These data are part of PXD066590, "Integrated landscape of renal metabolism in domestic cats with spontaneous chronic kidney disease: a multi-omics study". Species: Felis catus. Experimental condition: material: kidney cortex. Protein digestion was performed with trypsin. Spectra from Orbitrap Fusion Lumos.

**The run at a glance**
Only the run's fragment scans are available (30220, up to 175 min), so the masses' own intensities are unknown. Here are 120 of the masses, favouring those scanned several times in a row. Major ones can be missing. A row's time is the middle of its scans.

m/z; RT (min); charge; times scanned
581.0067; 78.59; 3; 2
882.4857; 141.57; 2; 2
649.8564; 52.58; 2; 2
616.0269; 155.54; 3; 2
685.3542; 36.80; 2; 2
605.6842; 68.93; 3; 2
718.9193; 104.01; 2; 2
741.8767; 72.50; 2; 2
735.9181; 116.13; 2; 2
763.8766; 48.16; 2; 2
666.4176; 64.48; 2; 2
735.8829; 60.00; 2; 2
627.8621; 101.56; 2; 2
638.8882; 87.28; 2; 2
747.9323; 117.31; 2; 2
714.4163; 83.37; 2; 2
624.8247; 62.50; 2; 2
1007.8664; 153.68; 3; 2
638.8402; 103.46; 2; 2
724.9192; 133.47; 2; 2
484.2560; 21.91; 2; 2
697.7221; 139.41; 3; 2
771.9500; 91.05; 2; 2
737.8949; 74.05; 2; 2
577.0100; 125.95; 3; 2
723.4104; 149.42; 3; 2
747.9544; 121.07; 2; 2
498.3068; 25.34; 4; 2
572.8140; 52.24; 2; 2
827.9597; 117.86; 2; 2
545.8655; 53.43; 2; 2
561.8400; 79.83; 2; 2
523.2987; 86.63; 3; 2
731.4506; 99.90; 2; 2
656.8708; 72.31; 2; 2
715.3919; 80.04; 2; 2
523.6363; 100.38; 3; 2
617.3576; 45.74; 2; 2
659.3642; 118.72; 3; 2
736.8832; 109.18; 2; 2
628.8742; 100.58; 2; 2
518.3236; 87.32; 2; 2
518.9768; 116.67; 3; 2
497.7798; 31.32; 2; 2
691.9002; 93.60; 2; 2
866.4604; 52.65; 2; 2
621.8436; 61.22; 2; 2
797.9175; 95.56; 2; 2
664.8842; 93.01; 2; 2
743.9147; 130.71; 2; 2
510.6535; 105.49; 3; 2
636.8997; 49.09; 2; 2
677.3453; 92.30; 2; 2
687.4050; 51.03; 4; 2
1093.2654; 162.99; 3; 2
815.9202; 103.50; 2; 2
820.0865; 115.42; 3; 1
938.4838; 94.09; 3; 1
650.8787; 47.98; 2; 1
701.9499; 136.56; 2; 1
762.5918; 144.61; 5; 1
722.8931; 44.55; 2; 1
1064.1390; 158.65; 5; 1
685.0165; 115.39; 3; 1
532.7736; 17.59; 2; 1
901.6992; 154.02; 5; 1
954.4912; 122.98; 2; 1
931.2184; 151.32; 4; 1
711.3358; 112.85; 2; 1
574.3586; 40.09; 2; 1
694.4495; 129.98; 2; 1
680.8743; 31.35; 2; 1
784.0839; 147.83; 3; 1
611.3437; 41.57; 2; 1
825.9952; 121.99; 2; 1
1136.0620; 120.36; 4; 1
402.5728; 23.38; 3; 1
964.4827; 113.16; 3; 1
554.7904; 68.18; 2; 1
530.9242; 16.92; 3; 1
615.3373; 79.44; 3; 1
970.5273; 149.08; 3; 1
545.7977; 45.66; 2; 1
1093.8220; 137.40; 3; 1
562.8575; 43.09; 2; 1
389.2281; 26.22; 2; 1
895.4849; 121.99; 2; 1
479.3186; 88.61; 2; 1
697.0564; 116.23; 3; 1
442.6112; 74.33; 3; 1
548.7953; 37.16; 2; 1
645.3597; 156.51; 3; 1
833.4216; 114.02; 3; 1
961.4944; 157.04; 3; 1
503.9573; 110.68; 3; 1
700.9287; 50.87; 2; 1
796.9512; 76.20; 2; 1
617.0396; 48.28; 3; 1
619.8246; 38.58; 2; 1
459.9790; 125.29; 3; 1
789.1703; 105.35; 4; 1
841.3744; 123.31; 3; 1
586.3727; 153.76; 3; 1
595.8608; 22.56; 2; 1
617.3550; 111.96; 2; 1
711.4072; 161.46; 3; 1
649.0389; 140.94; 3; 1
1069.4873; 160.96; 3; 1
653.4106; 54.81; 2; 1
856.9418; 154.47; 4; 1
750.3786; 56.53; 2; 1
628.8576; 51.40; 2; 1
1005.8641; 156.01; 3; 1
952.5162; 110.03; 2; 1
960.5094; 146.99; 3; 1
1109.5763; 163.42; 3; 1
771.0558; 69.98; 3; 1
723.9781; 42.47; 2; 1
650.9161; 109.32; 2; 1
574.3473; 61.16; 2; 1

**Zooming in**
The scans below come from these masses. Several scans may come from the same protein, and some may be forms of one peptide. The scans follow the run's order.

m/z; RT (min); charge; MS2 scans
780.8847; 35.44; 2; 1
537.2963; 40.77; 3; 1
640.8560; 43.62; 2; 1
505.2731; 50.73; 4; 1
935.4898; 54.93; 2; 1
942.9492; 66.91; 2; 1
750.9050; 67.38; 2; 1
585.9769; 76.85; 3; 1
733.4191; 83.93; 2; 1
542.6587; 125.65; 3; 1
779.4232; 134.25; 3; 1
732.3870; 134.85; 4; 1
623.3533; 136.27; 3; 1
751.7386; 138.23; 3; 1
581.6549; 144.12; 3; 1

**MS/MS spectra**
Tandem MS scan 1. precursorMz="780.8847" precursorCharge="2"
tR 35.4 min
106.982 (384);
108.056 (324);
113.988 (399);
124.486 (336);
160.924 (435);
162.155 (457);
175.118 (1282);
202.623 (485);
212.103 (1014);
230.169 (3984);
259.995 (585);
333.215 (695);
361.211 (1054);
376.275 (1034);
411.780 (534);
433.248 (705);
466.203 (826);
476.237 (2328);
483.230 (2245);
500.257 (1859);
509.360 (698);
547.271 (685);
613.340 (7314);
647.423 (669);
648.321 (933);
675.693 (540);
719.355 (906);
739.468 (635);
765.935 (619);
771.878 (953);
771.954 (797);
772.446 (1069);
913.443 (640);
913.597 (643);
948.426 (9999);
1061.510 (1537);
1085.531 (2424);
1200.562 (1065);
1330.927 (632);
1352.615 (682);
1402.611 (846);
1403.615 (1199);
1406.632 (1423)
Best hit: (tmt)-MDATANDIPNNR
P(correct): 99%
Protein: Protein disulfide-isomerase (PDIA4, A0ABI8A4T8)
Fragment annotation:
b7: 948.426
y5: 613.340
intact tag: 230.169
y10: 1085.531
b2: 476.237
y4-NH3: 483.230
y4: 500.257
b8: 1061.510
y1: 175.118
y11: 1200.562
b1: 361.211
int(PN): 212.103
precursor-H2O^2: 771.878
b4: 648.321
b5: 719.355
a1: 333.215
b3: 547.271
y8: 913.443

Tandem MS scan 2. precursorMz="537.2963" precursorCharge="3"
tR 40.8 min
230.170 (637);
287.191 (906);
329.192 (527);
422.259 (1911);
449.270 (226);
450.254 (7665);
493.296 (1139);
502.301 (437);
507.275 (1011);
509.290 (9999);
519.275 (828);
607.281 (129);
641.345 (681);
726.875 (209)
Best hit: (tmt)-GK(tmt)PFDYN(deam)GPR
P(correct): 55%
Protein: Protein disulfide-isomerase (PDIA4, A0ABI8A4T8), if the peptide is right
Fragment annotation:
b5-H2O^2: 493.296
b1: 287.191
b7^2: 641.345
intact tag: 230.170
y3: 329.192
b5^2: 502.301
y5: 607.281

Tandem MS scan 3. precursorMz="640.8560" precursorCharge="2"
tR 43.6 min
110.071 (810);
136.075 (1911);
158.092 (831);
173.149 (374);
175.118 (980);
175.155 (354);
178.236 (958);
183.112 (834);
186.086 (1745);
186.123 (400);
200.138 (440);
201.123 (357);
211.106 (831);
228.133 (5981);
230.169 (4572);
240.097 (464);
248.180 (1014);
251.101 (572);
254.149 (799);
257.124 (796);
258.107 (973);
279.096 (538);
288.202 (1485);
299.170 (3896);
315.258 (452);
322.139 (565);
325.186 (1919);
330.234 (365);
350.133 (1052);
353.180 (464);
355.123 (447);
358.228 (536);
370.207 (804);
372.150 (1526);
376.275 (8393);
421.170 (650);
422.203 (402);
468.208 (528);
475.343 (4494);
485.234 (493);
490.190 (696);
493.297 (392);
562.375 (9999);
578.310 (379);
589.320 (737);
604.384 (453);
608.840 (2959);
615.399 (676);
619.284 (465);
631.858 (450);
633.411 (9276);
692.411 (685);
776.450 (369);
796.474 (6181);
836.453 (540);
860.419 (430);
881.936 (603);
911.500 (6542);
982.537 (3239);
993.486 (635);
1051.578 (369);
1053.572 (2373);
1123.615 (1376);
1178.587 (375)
Best hit: INAADYASVK(tmt)
P(correct): 99%
Protein: Putative protein-lysine deacylase ABHD14B (ABHD14B, A0ABI8A1N4)
Fragment annotation:
y3: 562.375
y4: 633.411
y1: 376.275
y6: 911.500
y5: 796.474
b2: 228.133
intact tag: 230.169
y2: 475.343
b3: 299.170
y7: 982.537
y8: 1053.572
Imm-Y: 136.075
int(NA): 186.086
int(NAAD): 372.150
int(ADY): 350.133
int(AAD): 258.107
int(NA-CO): 158.092
b2-NH3: 211.106
b4: 370.207
int(NAA): 257.124
y4-H2O: 615.399
int(AADY): 421.170
int(DY-CO): 251.101
int(YAS): 322.139
int(DY): 279.096
b5-NH3: 468.208
b5: 485.234
b4-NH3: 353.180
a2: 200.138

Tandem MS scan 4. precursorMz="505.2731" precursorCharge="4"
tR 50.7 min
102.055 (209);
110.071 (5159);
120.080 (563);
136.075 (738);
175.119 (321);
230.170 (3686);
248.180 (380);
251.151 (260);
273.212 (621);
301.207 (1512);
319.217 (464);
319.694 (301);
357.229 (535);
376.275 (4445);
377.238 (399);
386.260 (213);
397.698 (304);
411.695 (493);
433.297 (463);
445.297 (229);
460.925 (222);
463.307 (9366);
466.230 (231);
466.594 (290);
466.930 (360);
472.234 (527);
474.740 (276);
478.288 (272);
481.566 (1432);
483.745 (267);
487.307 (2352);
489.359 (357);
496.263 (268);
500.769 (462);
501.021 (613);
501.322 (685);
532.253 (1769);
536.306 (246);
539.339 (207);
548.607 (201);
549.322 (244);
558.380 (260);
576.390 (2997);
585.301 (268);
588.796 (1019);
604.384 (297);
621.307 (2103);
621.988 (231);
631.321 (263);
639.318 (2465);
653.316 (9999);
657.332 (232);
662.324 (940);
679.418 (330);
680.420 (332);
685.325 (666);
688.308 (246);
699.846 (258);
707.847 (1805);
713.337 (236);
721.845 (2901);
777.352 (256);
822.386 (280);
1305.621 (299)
Best hit: (tmt)-FEDGNRN(deam)LEHLSK(tmt)
P(correct): 95%
Protein: Protein disulfide-isomerase (PDIA4, A0ABI8A4T8)
Fragment annotation:
b9^2: 653.316
y2: 463.307
Imm-H: 110.071
y1: 376.275
intact tag: 230.170
y3: 576.390
b10^2: 721.845
b3: 621.307
b7^2: 532.253
b10^3: 481.566
b8^2: 588.796
precursor-NH3^4: 501.021
Imm-F: 120.080
y4^2: 357.229
precursor-H2O^4: 500.769
b1: 377.238
y10^3 13C: 466.930
b9: 1305.621
y10^3: 466.594
b6^2: 474.740
y6^2: 478.288
int(HL): 251.151
y3-H2O: 558.380
b10-NH3^2: 713.337
b6-NH3^2: 466.230
y2-H2O: 445.297
Imm-E: 102.055

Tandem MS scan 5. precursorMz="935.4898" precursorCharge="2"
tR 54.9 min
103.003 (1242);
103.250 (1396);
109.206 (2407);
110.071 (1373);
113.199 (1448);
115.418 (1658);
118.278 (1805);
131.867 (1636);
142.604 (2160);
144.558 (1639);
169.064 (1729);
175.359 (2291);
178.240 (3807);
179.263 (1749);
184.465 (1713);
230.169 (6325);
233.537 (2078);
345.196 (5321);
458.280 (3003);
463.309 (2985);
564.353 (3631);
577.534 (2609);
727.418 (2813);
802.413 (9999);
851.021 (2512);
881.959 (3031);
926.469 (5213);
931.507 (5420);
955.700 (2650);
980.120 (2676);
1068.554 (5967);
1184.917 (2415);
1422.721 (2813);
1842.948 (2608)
Best hit: (tmt)-DLTQDHGFYTSK(tmt)
P(correct): 99%
Protein: Dihydropyrimidine dehydrogenase [NADP(+)] (DPYD, A0ABI7YEE6)
Fragment annotation:
b5: 802.413
intact tag: 230.169
y6: 931.507
b1: 345.196
y3: 564.353
b2: 458.280
y2: 463.309
y4: 727.418
Imm-H: 110.071

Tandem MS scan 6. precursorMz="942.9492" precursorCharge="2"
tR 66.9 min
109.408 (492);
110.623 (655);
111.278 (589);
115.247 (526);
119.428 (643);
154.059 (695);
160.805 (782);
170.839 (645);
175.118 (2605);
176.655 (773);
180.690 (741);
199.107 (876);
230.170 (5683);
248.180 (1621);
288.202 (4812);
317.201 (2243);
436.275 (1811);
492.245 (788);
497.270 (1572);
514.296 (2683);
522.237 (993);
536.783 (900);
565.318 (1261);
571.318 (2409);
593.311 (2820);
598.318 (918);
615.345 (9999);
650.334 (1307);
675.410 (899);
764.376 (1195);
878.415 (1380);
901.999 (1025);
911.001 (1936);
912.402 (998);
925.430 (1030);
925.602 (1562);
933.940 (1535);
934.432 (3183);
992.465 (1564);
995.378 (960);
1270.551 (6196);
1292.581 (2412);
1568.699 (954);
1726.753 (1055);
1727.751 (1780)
Best hit: (tmt)-SFEGNNNYDTPELR
P(correct): 99%
Protein: Neuropilin (NRP1, A0ABI7ZQS3)
Fragment annotation:
y5: 615.345
b9: 1270.551
intact tag: 230.170
y2: 288.202
precursor-NH3^2: 934.432
b3: 593.311
y4: 514.296
y1: 175.118
y11: 1292.581
b1: 317.201
a2: 436.275
y4-NH3: 497.270
b7: 992.465
precursor-H2O^2: 933.940
b6: 878.415
b4: 650.334
a3: 565.318
b5: 764.376
y13: 1568.699
y5-NH3: 598.318
int(TP): 199.107

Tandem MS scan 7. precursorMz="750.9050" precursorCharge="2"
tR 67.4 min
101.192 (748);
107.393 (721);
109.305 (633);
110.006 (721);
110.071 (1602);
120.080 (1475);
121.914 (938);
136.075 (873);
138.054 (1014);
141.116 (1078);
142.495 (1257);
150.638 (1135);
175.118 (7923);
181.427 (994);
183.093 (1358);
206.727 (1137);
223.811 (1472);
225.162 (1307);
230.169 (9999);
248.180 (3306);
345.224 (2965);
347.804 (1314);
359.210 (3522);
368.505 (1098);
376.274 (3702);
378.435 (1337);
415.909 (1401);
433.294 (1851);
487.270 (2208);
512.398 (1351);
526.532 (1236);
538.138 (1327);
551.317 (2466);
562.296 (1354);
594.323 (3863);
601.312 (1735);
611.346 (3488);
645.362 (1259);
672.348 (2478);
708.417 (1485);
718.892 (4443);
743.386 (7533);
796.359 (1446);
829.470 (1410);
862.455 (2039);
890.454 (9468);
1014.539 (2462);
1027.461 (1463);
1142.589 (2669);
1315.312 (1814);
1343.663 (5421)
Best hit: (tmt)-EQNAAFPPLER
P(correct): 99%
Protein: Dihydropyrimidine dehydrogenase [NADP(+)] (DPYD, A0ABI7YEE6)
Fragment annotation:
intact tag: 230.169
b6: 890.454
y1: 175.118
b5: 743.386
y5-NH3: 594.323
b1: 359.210
y5: 611.346
y10: 1142.589
b4: 672.348
y9: 1014.539
b2: 487.270
a6: 862.455
b3: 601.312
Imm-F: 120.080

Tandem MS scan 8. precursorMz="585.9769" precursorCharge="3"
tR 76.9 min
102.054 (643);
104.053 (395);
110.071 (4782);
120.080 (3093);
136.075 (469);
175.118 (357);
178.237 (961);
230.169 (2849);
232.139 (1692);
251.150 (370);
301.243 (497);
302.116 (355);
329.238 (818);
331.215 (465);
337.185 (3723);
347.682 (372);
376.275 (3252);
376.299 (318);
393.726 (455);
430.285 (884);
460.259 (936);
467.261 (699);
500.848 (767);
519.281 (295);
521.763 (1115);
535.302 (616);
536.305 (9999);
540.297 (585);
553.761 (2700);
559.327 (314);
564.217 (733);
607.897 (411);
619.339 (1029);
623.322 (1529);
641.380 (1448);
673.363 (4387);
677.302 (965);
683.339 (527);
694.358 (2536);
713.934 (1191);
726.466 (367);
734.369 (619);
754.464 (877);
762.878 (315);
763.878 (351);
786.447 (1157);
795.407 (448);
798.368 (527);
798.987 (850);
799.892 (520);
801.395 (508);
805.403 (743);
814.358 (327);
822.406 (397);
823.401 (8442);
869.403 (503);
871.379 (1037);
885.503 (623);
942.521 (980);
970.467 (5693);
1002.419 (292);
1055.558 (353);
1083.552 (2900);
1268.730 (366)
Best hit: (tmt)-TEYAEFLHC(cam)K(tmt)
P(correct): 99%
Protein: dynamin GTPase (DNM2, A0ABI8ALH0)
Fragment annotation:
y2: 536.305
b5: 823.401
b6: 970.467
Imm-H: 110.071
y3: 673.363
y3^2: 337.185
y1: 376.275
Imm-F: 120.080
b7: 1083.552
intact tag: 230.169
b4: 694.358
b3: 623.322
y4: 786.447
b2: 460.259
y5^2: 467.261
Imm-E: 102.054
Imm-Y: 136.075
b1: 331.215
y4^2: 393.726
a5: 795.407
int(LH): 251.150
a7: 1055.558
y2-NH3: 519.281

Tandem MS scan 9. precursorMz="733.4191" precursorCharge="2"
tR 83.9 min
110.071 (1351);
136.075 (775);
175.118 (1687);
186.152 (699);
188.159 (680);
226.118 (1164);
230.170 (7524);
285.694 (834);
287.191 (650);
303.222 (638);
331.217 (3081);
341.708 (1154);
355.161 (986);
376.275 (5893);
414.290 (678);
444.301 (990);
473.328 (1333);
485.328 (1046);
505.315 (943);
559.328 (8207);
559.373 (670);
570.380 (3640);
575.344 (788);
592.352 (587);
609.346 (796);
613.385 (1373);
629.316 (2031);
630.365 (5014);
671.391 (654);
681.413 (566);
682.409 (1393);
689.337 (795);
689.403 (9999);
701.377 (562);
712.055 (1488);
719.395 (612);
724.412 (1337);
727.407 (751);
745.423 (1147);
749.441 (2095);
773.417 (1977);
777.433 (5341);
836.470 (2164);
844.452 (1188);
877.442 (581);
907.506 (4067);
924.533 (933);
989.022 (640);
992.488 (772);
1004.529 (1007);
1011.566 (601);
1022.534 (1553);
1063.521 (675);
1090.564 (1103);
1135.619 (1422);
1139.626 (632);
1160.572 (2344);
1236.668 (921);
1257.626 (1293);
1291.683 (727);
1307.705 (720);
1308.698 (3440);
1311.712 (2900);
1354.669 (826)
Best hit: (tmt)-TLDAFPSEK(tmt)
P(correct): 99%
Protein: Serine/threonine-protein phosphatase CPPED1 (CPPED1, A0ABI7WIN5)
Fragment annotation:
y4: 689.403
b3: 559.328
intact tag: 230.170
y1: 376.275
b5: 777.433
b4: 630.365
y6: 907.506
b1: 331.217
y5: 836.470
a5: 749.441
y7: 1022.534
y8: 1135.619
precursor-H2O^2: 724.412
b8: 1090.564
y7-H2O: 1004.529
b2: 444.301
y2: 505.315
y4-H2O: 671.391
a1: 303.222
y3: 592.352

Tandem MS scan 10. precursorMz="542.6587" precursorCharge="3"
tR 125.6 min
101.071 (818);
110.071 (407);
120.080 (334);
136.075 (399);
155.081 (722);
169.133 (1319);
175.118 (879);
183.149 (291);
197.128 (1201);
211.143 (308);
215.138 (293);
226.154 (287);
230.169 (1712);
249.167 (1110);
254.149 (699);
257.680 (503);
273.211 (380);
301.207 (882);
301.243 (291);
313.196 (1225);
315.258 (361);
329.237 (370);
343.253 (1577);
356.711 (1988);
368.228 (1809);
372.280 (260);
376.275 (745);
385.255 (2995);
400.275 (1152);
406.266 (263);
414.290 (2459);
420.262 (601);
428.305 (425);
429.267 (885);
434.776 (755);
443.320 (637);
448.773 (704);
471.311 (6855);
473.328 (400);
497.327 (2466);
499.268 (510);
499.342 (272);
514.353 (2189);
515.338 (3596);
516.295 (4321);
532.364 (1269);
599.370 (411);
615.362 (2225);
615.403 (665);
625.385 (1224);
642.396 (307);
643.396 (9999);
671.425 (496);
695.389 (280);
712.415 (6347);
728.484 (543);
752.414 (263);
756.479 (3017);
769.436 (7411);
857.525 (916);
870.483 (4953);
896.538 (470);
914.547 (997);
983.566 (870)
Best hit: (tmt)-LATQLTGPVMPIR
P(correct): 99%
Protein: 60S ribosomal protein L13 (A0ABI7VQX8)
Fragment annotation:
b4: 643.396
y7: 769.436
y6: 712.415
y8: 870.483
y4: 516.295
b3: 515.338
b5: 756.479
y3: 385.255
b3-H2O: 497.327
b2: 414.290
y5: 615.362
y6^2: 356.711
y3-NH3: 368.228
intact tag: 230.169
b1: 343.253
int(PV-CO): 169.133
b4-H2O: 625.385
int(PV): 197.128
b7: 914.547
b6: 857.525
y1: 175.118
y9: 983.566
Imm-Q: 101.071
int(GP): 155.081
int(GPV): 254.149
a4: 615.403
a5: 728.484
y4-NH3: 499.268
b7-H2O: 896.538
a1: 315.258
int(PI): 211.143
int(LT): 215.138
int(PI-CO): 183.149
y6-NH3: 695.389
y7-NH3: 752.414

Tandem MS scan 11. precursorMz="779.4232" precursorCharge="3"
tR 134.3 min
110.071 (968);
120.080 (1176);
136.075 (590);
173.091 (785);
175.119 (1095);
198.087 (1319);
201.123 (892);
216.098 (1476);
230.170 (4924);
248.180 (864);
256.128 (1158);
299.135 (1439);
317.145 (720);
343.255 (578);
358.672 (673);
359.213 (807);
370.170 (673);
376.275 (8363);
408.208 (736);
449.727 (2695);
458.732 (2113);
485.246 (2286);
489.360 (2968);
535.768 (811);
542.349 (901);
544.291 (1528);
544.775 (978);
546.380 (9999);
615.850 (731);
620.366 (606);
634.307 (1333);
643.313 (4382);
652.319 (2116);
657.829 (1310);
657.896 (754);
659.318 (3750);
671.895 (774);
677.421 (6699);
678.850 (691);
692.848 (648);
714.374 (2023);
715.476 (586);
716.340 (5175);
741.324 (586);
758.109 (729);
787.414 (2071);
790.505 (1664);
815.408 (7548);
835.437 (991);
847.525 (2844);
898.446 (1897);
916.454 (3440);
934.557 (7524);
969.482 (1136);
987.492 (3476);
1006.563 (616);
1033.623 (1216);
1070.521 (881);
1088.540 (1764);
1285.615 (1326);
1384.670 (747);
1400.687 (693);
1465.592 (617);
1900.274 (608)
Best hit: (tmt)-EGGADGVTATNTVSGLMGLK(tmt)
P(correct): 99%
Protein: Dihydropyrimidine dehydrogenase [NADP(+)] (DPYD, A0ABI7YEE6)
Fragment annotation:
y3: 546.380
y1: 376.275
b7: 815.408
y7: 934.557
y4: 677.421
b6: 716.340
intact tag: 230.170
b5: 659.318
b9: 987.492
b8: 916.454
y2: 489.360
y6: 847.525
a7: 787.414
b8-H2O: 898.446
b10: 1088.540
y5: 790.505
b4: 544.291
int(TN): 216.098
int(TNT-H2O): 299.135
b12-H2O: 1285.615
int(TN-H2O): 198.087
y8: 1033.623
b9-H2O: 969.482
int(VT): 201.123
b10-H2O: 1070.521
b1: 359.213
int(TA): 173.091
y10-H2O^2: 615.850
int(TNT): 317.145

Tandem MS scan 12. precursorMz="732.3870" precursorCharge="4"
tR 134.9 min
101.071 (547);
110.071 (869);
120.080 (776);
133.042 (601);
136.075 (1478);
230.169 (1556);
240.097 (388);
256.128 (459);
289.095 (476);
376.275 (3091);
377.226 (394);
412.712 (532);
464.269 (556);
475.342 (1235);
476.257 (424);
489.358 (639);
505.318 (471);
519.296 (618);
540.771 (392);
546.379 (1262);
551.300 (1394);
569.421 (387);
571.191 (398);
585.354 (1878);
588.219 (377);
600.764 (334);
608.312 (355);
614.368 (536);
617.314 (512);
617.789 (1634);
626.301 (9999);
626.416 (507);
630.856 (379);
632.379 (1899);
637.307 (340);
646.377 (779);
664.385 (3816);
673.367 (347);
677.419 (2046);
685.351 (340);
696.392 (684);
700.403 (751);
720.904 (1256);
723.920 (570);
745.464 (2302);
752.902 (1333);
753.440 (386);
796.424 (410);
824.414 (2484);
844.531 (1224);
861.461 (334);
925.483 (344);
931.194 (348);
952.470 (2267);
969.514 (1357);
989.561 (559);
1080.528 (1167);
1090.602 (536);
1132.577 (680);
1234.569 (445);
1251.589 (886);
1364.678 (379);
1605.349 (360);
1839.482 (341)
Best hit: (tmt)-TSTLIVYGDQDPM(ox)GLTSFEHLK(tmt)
P(correct): 99%
Protein: Putative protein-lysine deacylase ABHD14B (ABHD14B, A0ABI8A1N4)
Fragment annotation:
y1: 376.275
b5: 745.464
b4: 632.379
intact tag: 230.169
Imm-Y: 136.075
y11^2: 752.902
y11-CH4SO^2: 720.904
b6: 844.531
Imm-H: 110.071
Imm-F: 120.080
y2: 489.358
b3: 519.296
y6: 989.561
Imm-Q: 101.071
y7: 1090.602
b4-H2O: 614.368
y3: 626.416
y9^2: 630.856
Probably co-isolated: (tmt)-NLQPASEYTATLMAVK(tmt) [z=3] - y2 475.342, y3 546.379, b3 585.354, y4 677.419, b5 753.440, b7 969.514, b8 1132.577

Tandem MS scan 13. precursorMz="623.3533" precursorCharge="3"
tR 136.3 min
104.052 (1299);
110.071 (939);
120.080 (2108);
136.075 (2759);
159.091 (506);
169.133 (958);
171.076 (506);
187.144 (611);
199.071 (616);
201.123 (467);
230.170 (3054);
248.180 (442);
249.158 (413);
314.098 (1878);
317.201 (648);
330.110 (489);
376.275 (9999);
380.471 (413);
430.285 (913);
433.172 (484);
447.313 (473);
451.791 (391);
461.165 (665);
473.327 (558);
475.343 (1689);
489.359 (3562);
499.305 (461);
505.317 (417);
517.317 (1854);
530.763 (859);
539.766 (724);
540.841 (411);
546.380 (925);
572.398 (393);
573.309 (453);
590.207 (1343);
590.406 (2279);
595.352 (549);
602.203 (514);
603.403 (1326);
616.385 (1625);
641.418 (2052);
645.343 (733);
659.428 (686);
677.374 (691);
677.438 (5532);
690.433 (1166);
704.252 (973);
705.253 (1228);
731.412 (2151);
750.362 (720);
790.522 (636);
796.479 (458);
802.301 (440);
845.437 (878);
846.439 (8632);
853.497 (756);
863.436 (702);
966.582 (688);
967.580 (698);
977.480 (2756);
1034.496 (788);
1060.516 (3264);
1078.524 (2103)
Best hit: (tmt)-SLSVDDMTLSTLK(tmt)
P(correct): 99%
Protein: Dihydropyrimidine dehydrogenase [NADP(+)] (DPYD, A0ABI7YEE6)
Fragment annotation:
y1: 376.275
b6: 846.439
y4: 677.438
y2: 489.359
b8-H2O: 1060.516
intact tag: 230.170
b7: 977.480
y3: 590.406
b5: 731.412
b8: 1078.524
b3: 517.317
b4: 616.385
Imm-M: 104.052
b2: 430.285
y4-H2O: 659.428
int(VDDM): 461.165
b1: 317.201
y5: 790.522
int(LS): 201.123
b3-H2O: 499.305
y3-H2O: 572.398

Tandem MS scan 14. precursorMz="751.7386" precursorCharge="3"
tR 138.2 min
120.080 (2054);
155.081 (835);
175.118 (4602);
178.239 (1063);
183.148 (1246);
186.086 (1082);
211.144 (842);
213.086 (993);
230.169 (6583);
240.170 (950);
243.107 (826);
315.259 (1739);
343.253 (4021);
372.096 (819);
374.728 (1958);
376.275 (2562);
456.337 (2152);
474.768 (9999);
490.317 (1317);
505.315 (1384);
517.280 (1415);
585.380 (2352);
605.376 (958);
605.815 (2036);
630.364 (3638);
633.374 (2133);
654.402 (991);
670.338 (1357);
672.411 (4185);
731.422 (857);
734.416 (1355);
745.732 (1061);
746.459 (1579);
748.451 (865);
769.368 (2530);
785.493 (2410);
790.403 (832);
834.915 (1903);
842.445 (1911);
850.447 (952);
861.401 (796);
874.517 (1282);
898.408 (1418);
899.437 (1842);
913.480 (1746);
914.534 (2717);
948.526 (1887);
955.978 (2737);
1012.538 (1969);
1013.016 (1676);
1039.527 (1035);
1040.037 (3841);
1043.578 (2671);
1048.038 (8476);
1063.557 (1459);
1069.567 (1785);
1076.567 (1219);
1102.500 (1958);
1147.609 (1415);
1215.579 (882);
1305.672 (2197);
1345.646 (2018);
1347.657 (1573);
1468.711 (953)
Best hit: (tmt)-LIESIEEFDAETK(tmt)DR
P(correct): 99%
Protein: 2-amino-3-carboxymuconate-6-semialdehyde decarboxylase (ACMSD, A0ABI7Y5Y0)
Fragment annotation:
y6^2: 474.768
intact tag: 230.169
y1: 175.118
b4: 672.411
b1: 343.253
b14^2: 1040.037
y14^2: 955.978
b6: 914.534
b7: 1043.578
b5: 785.493
b3: 585.380
b9: 1305.672
b2: 456.337
Imm-F: 120.080
y8^2: 605.815
y4^2: 374.728
y12^2: 834.915
y6: 948.526
y13^2: 899.437
a1: 315.259
y7: 1063.557
y9^2: 670.338
precursor-H2O^3: 745.732
b4-H2O: 654.402
y10: 1468.711
y4: 748.451
y4-NH3: 731.422
Probably co-isolated: (tmt)-GGYFDEFGIIR [z=2] - y5 605.376, y6 734.416, b5 769.368, b6 898.408, b8 1102.500, b9 1215.579

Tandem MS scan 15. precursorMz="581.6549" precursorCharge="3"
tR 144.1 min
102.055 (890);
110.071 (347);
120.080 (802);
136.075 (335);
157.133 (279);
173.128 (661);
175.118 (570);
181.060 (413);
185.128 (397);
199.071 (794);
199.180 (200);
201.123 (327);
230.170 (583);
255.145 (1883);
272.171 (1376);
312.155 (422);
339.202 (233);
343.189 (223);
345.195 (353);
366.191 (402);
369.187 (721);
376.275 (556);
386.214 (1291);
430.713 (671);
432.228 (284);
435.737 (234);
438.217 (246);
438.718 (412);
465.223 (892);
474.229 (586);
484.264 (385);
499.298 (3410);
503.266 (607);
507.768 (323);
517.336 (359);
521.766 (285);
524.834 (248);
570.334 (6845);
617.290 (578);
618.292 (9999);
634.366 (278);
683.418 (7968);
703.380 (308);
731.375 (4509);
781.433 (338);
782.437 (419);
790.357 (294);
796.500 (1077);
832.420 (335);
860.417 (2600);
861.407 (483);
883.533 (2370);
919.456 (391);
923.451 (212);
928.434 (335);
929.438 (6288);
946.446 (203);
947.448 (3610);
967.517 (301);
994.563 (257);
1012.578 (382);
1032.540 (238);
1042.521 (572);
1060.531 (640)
Best hit: (tmt)-DSADIESILALNPR
P(correct): 99%
Protein: Dihydropyrimidine dehydrogenase [NADP(+)] (DPYD, A0ABI7YEE6)
Fragment annotation:
b4: 618.292
y6: 683.418
y5: 570.334
b7-H2O: 929.438
b5: 731.375
b7: 947.448
y4: 499.298
b6: 860.417
y8: 883.533
y2-NH3: 255.145
y2: 272.171
y3: 386.214
y7: 796.500
Imm-E: 102.055
y3-NH3: 369.187
int(SI-CO): 173.128
b8: 1060.531
b3: 503.266
intact tag: 230.170
b8-H2O: 1042.521
y1: 175.118
int(LA): 185.128
a7: 919.456
y9: 1012.578
b1: 345.195
a6: 832.420
int(SI): 201.123
a5: 703.380
b2: 432.228
int(LA-CO): 157.133
y9-H2O: 994.563
a8: 1032.540

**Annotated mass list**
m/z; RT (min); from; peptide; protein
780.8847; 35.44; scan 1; (tmt)-MDATANDIPNNR; PDIA4
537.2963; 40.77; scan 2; (tmt)-GK(tmt)PFDYN(deam)GPR (uncertain); PDIA4, if the peptide is right
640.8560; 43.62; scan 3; INAADYASVK(tmt); ABHD14B
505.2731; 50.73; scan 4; (tmt)-FEDGNRN(deam)LEHLSK(tmt); PDIA4
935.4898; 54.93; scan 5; (tmt)-DLTQDHGFYTSK(tmt); DPYD
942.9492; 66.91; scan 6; (tmt)-SFEGNNNYDTPELR; NRP1
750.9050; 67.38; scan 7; (tmt)-EQNAAFPPLER; DPYD
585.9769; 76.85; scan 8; (tmt)-TEYAEFLHC(cam)K(tmt); DNM2
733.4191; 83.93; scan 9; (tmt)-TLDAFPSEK(tmt); CPPED1
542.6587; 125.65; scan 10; (tmt)-LATQLTGPVMPIR; 60S ribosomal protein L13 (A0ABI7VQX8)
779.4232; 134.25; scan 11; (tmt)-EGGADGVTATNTVSGLMGLK(tmt); DPYD
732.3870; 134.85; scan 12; (tmt)-TSTLIVYGDQDPM(ox)GLTSFEHLK(tmt); ABHD14B
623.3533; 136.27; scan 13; (tmt)-SLSVDDMTLSTLK(tmt); DPYD
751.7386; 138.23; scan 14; (tmt)-LIESIEEFDAETK(tmt)DR; ACMSD
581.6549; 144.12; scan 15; (tmt)-DSADIESILALNPR; DPYD

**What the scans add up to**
- Scans 1 and 4: 2 peptides of Protein disulfide-isomerase (PDIA4, A0ABI8A4T8). These scans cover residues 733-744 and 767-779 of its 795 residues. Scan 2 may belong here too.
- Scans 3 and 12: 2 peptides of Putative protein-lysine deacylase ABHD14B (ABHD14B, A0ABI8A1N4). These scans cover residues 142-173 of its 196 residues.
- Scans 5, 7, 11, 13 and 15: 5 peptides of Dihydropyrimidine dehydrogenase [NADP(+)] (DPYD, A0ABI7YEE6). These scans cover residues 8-21, 260-272, 296-307, 726-745 and 899-909 of its 1045 residues.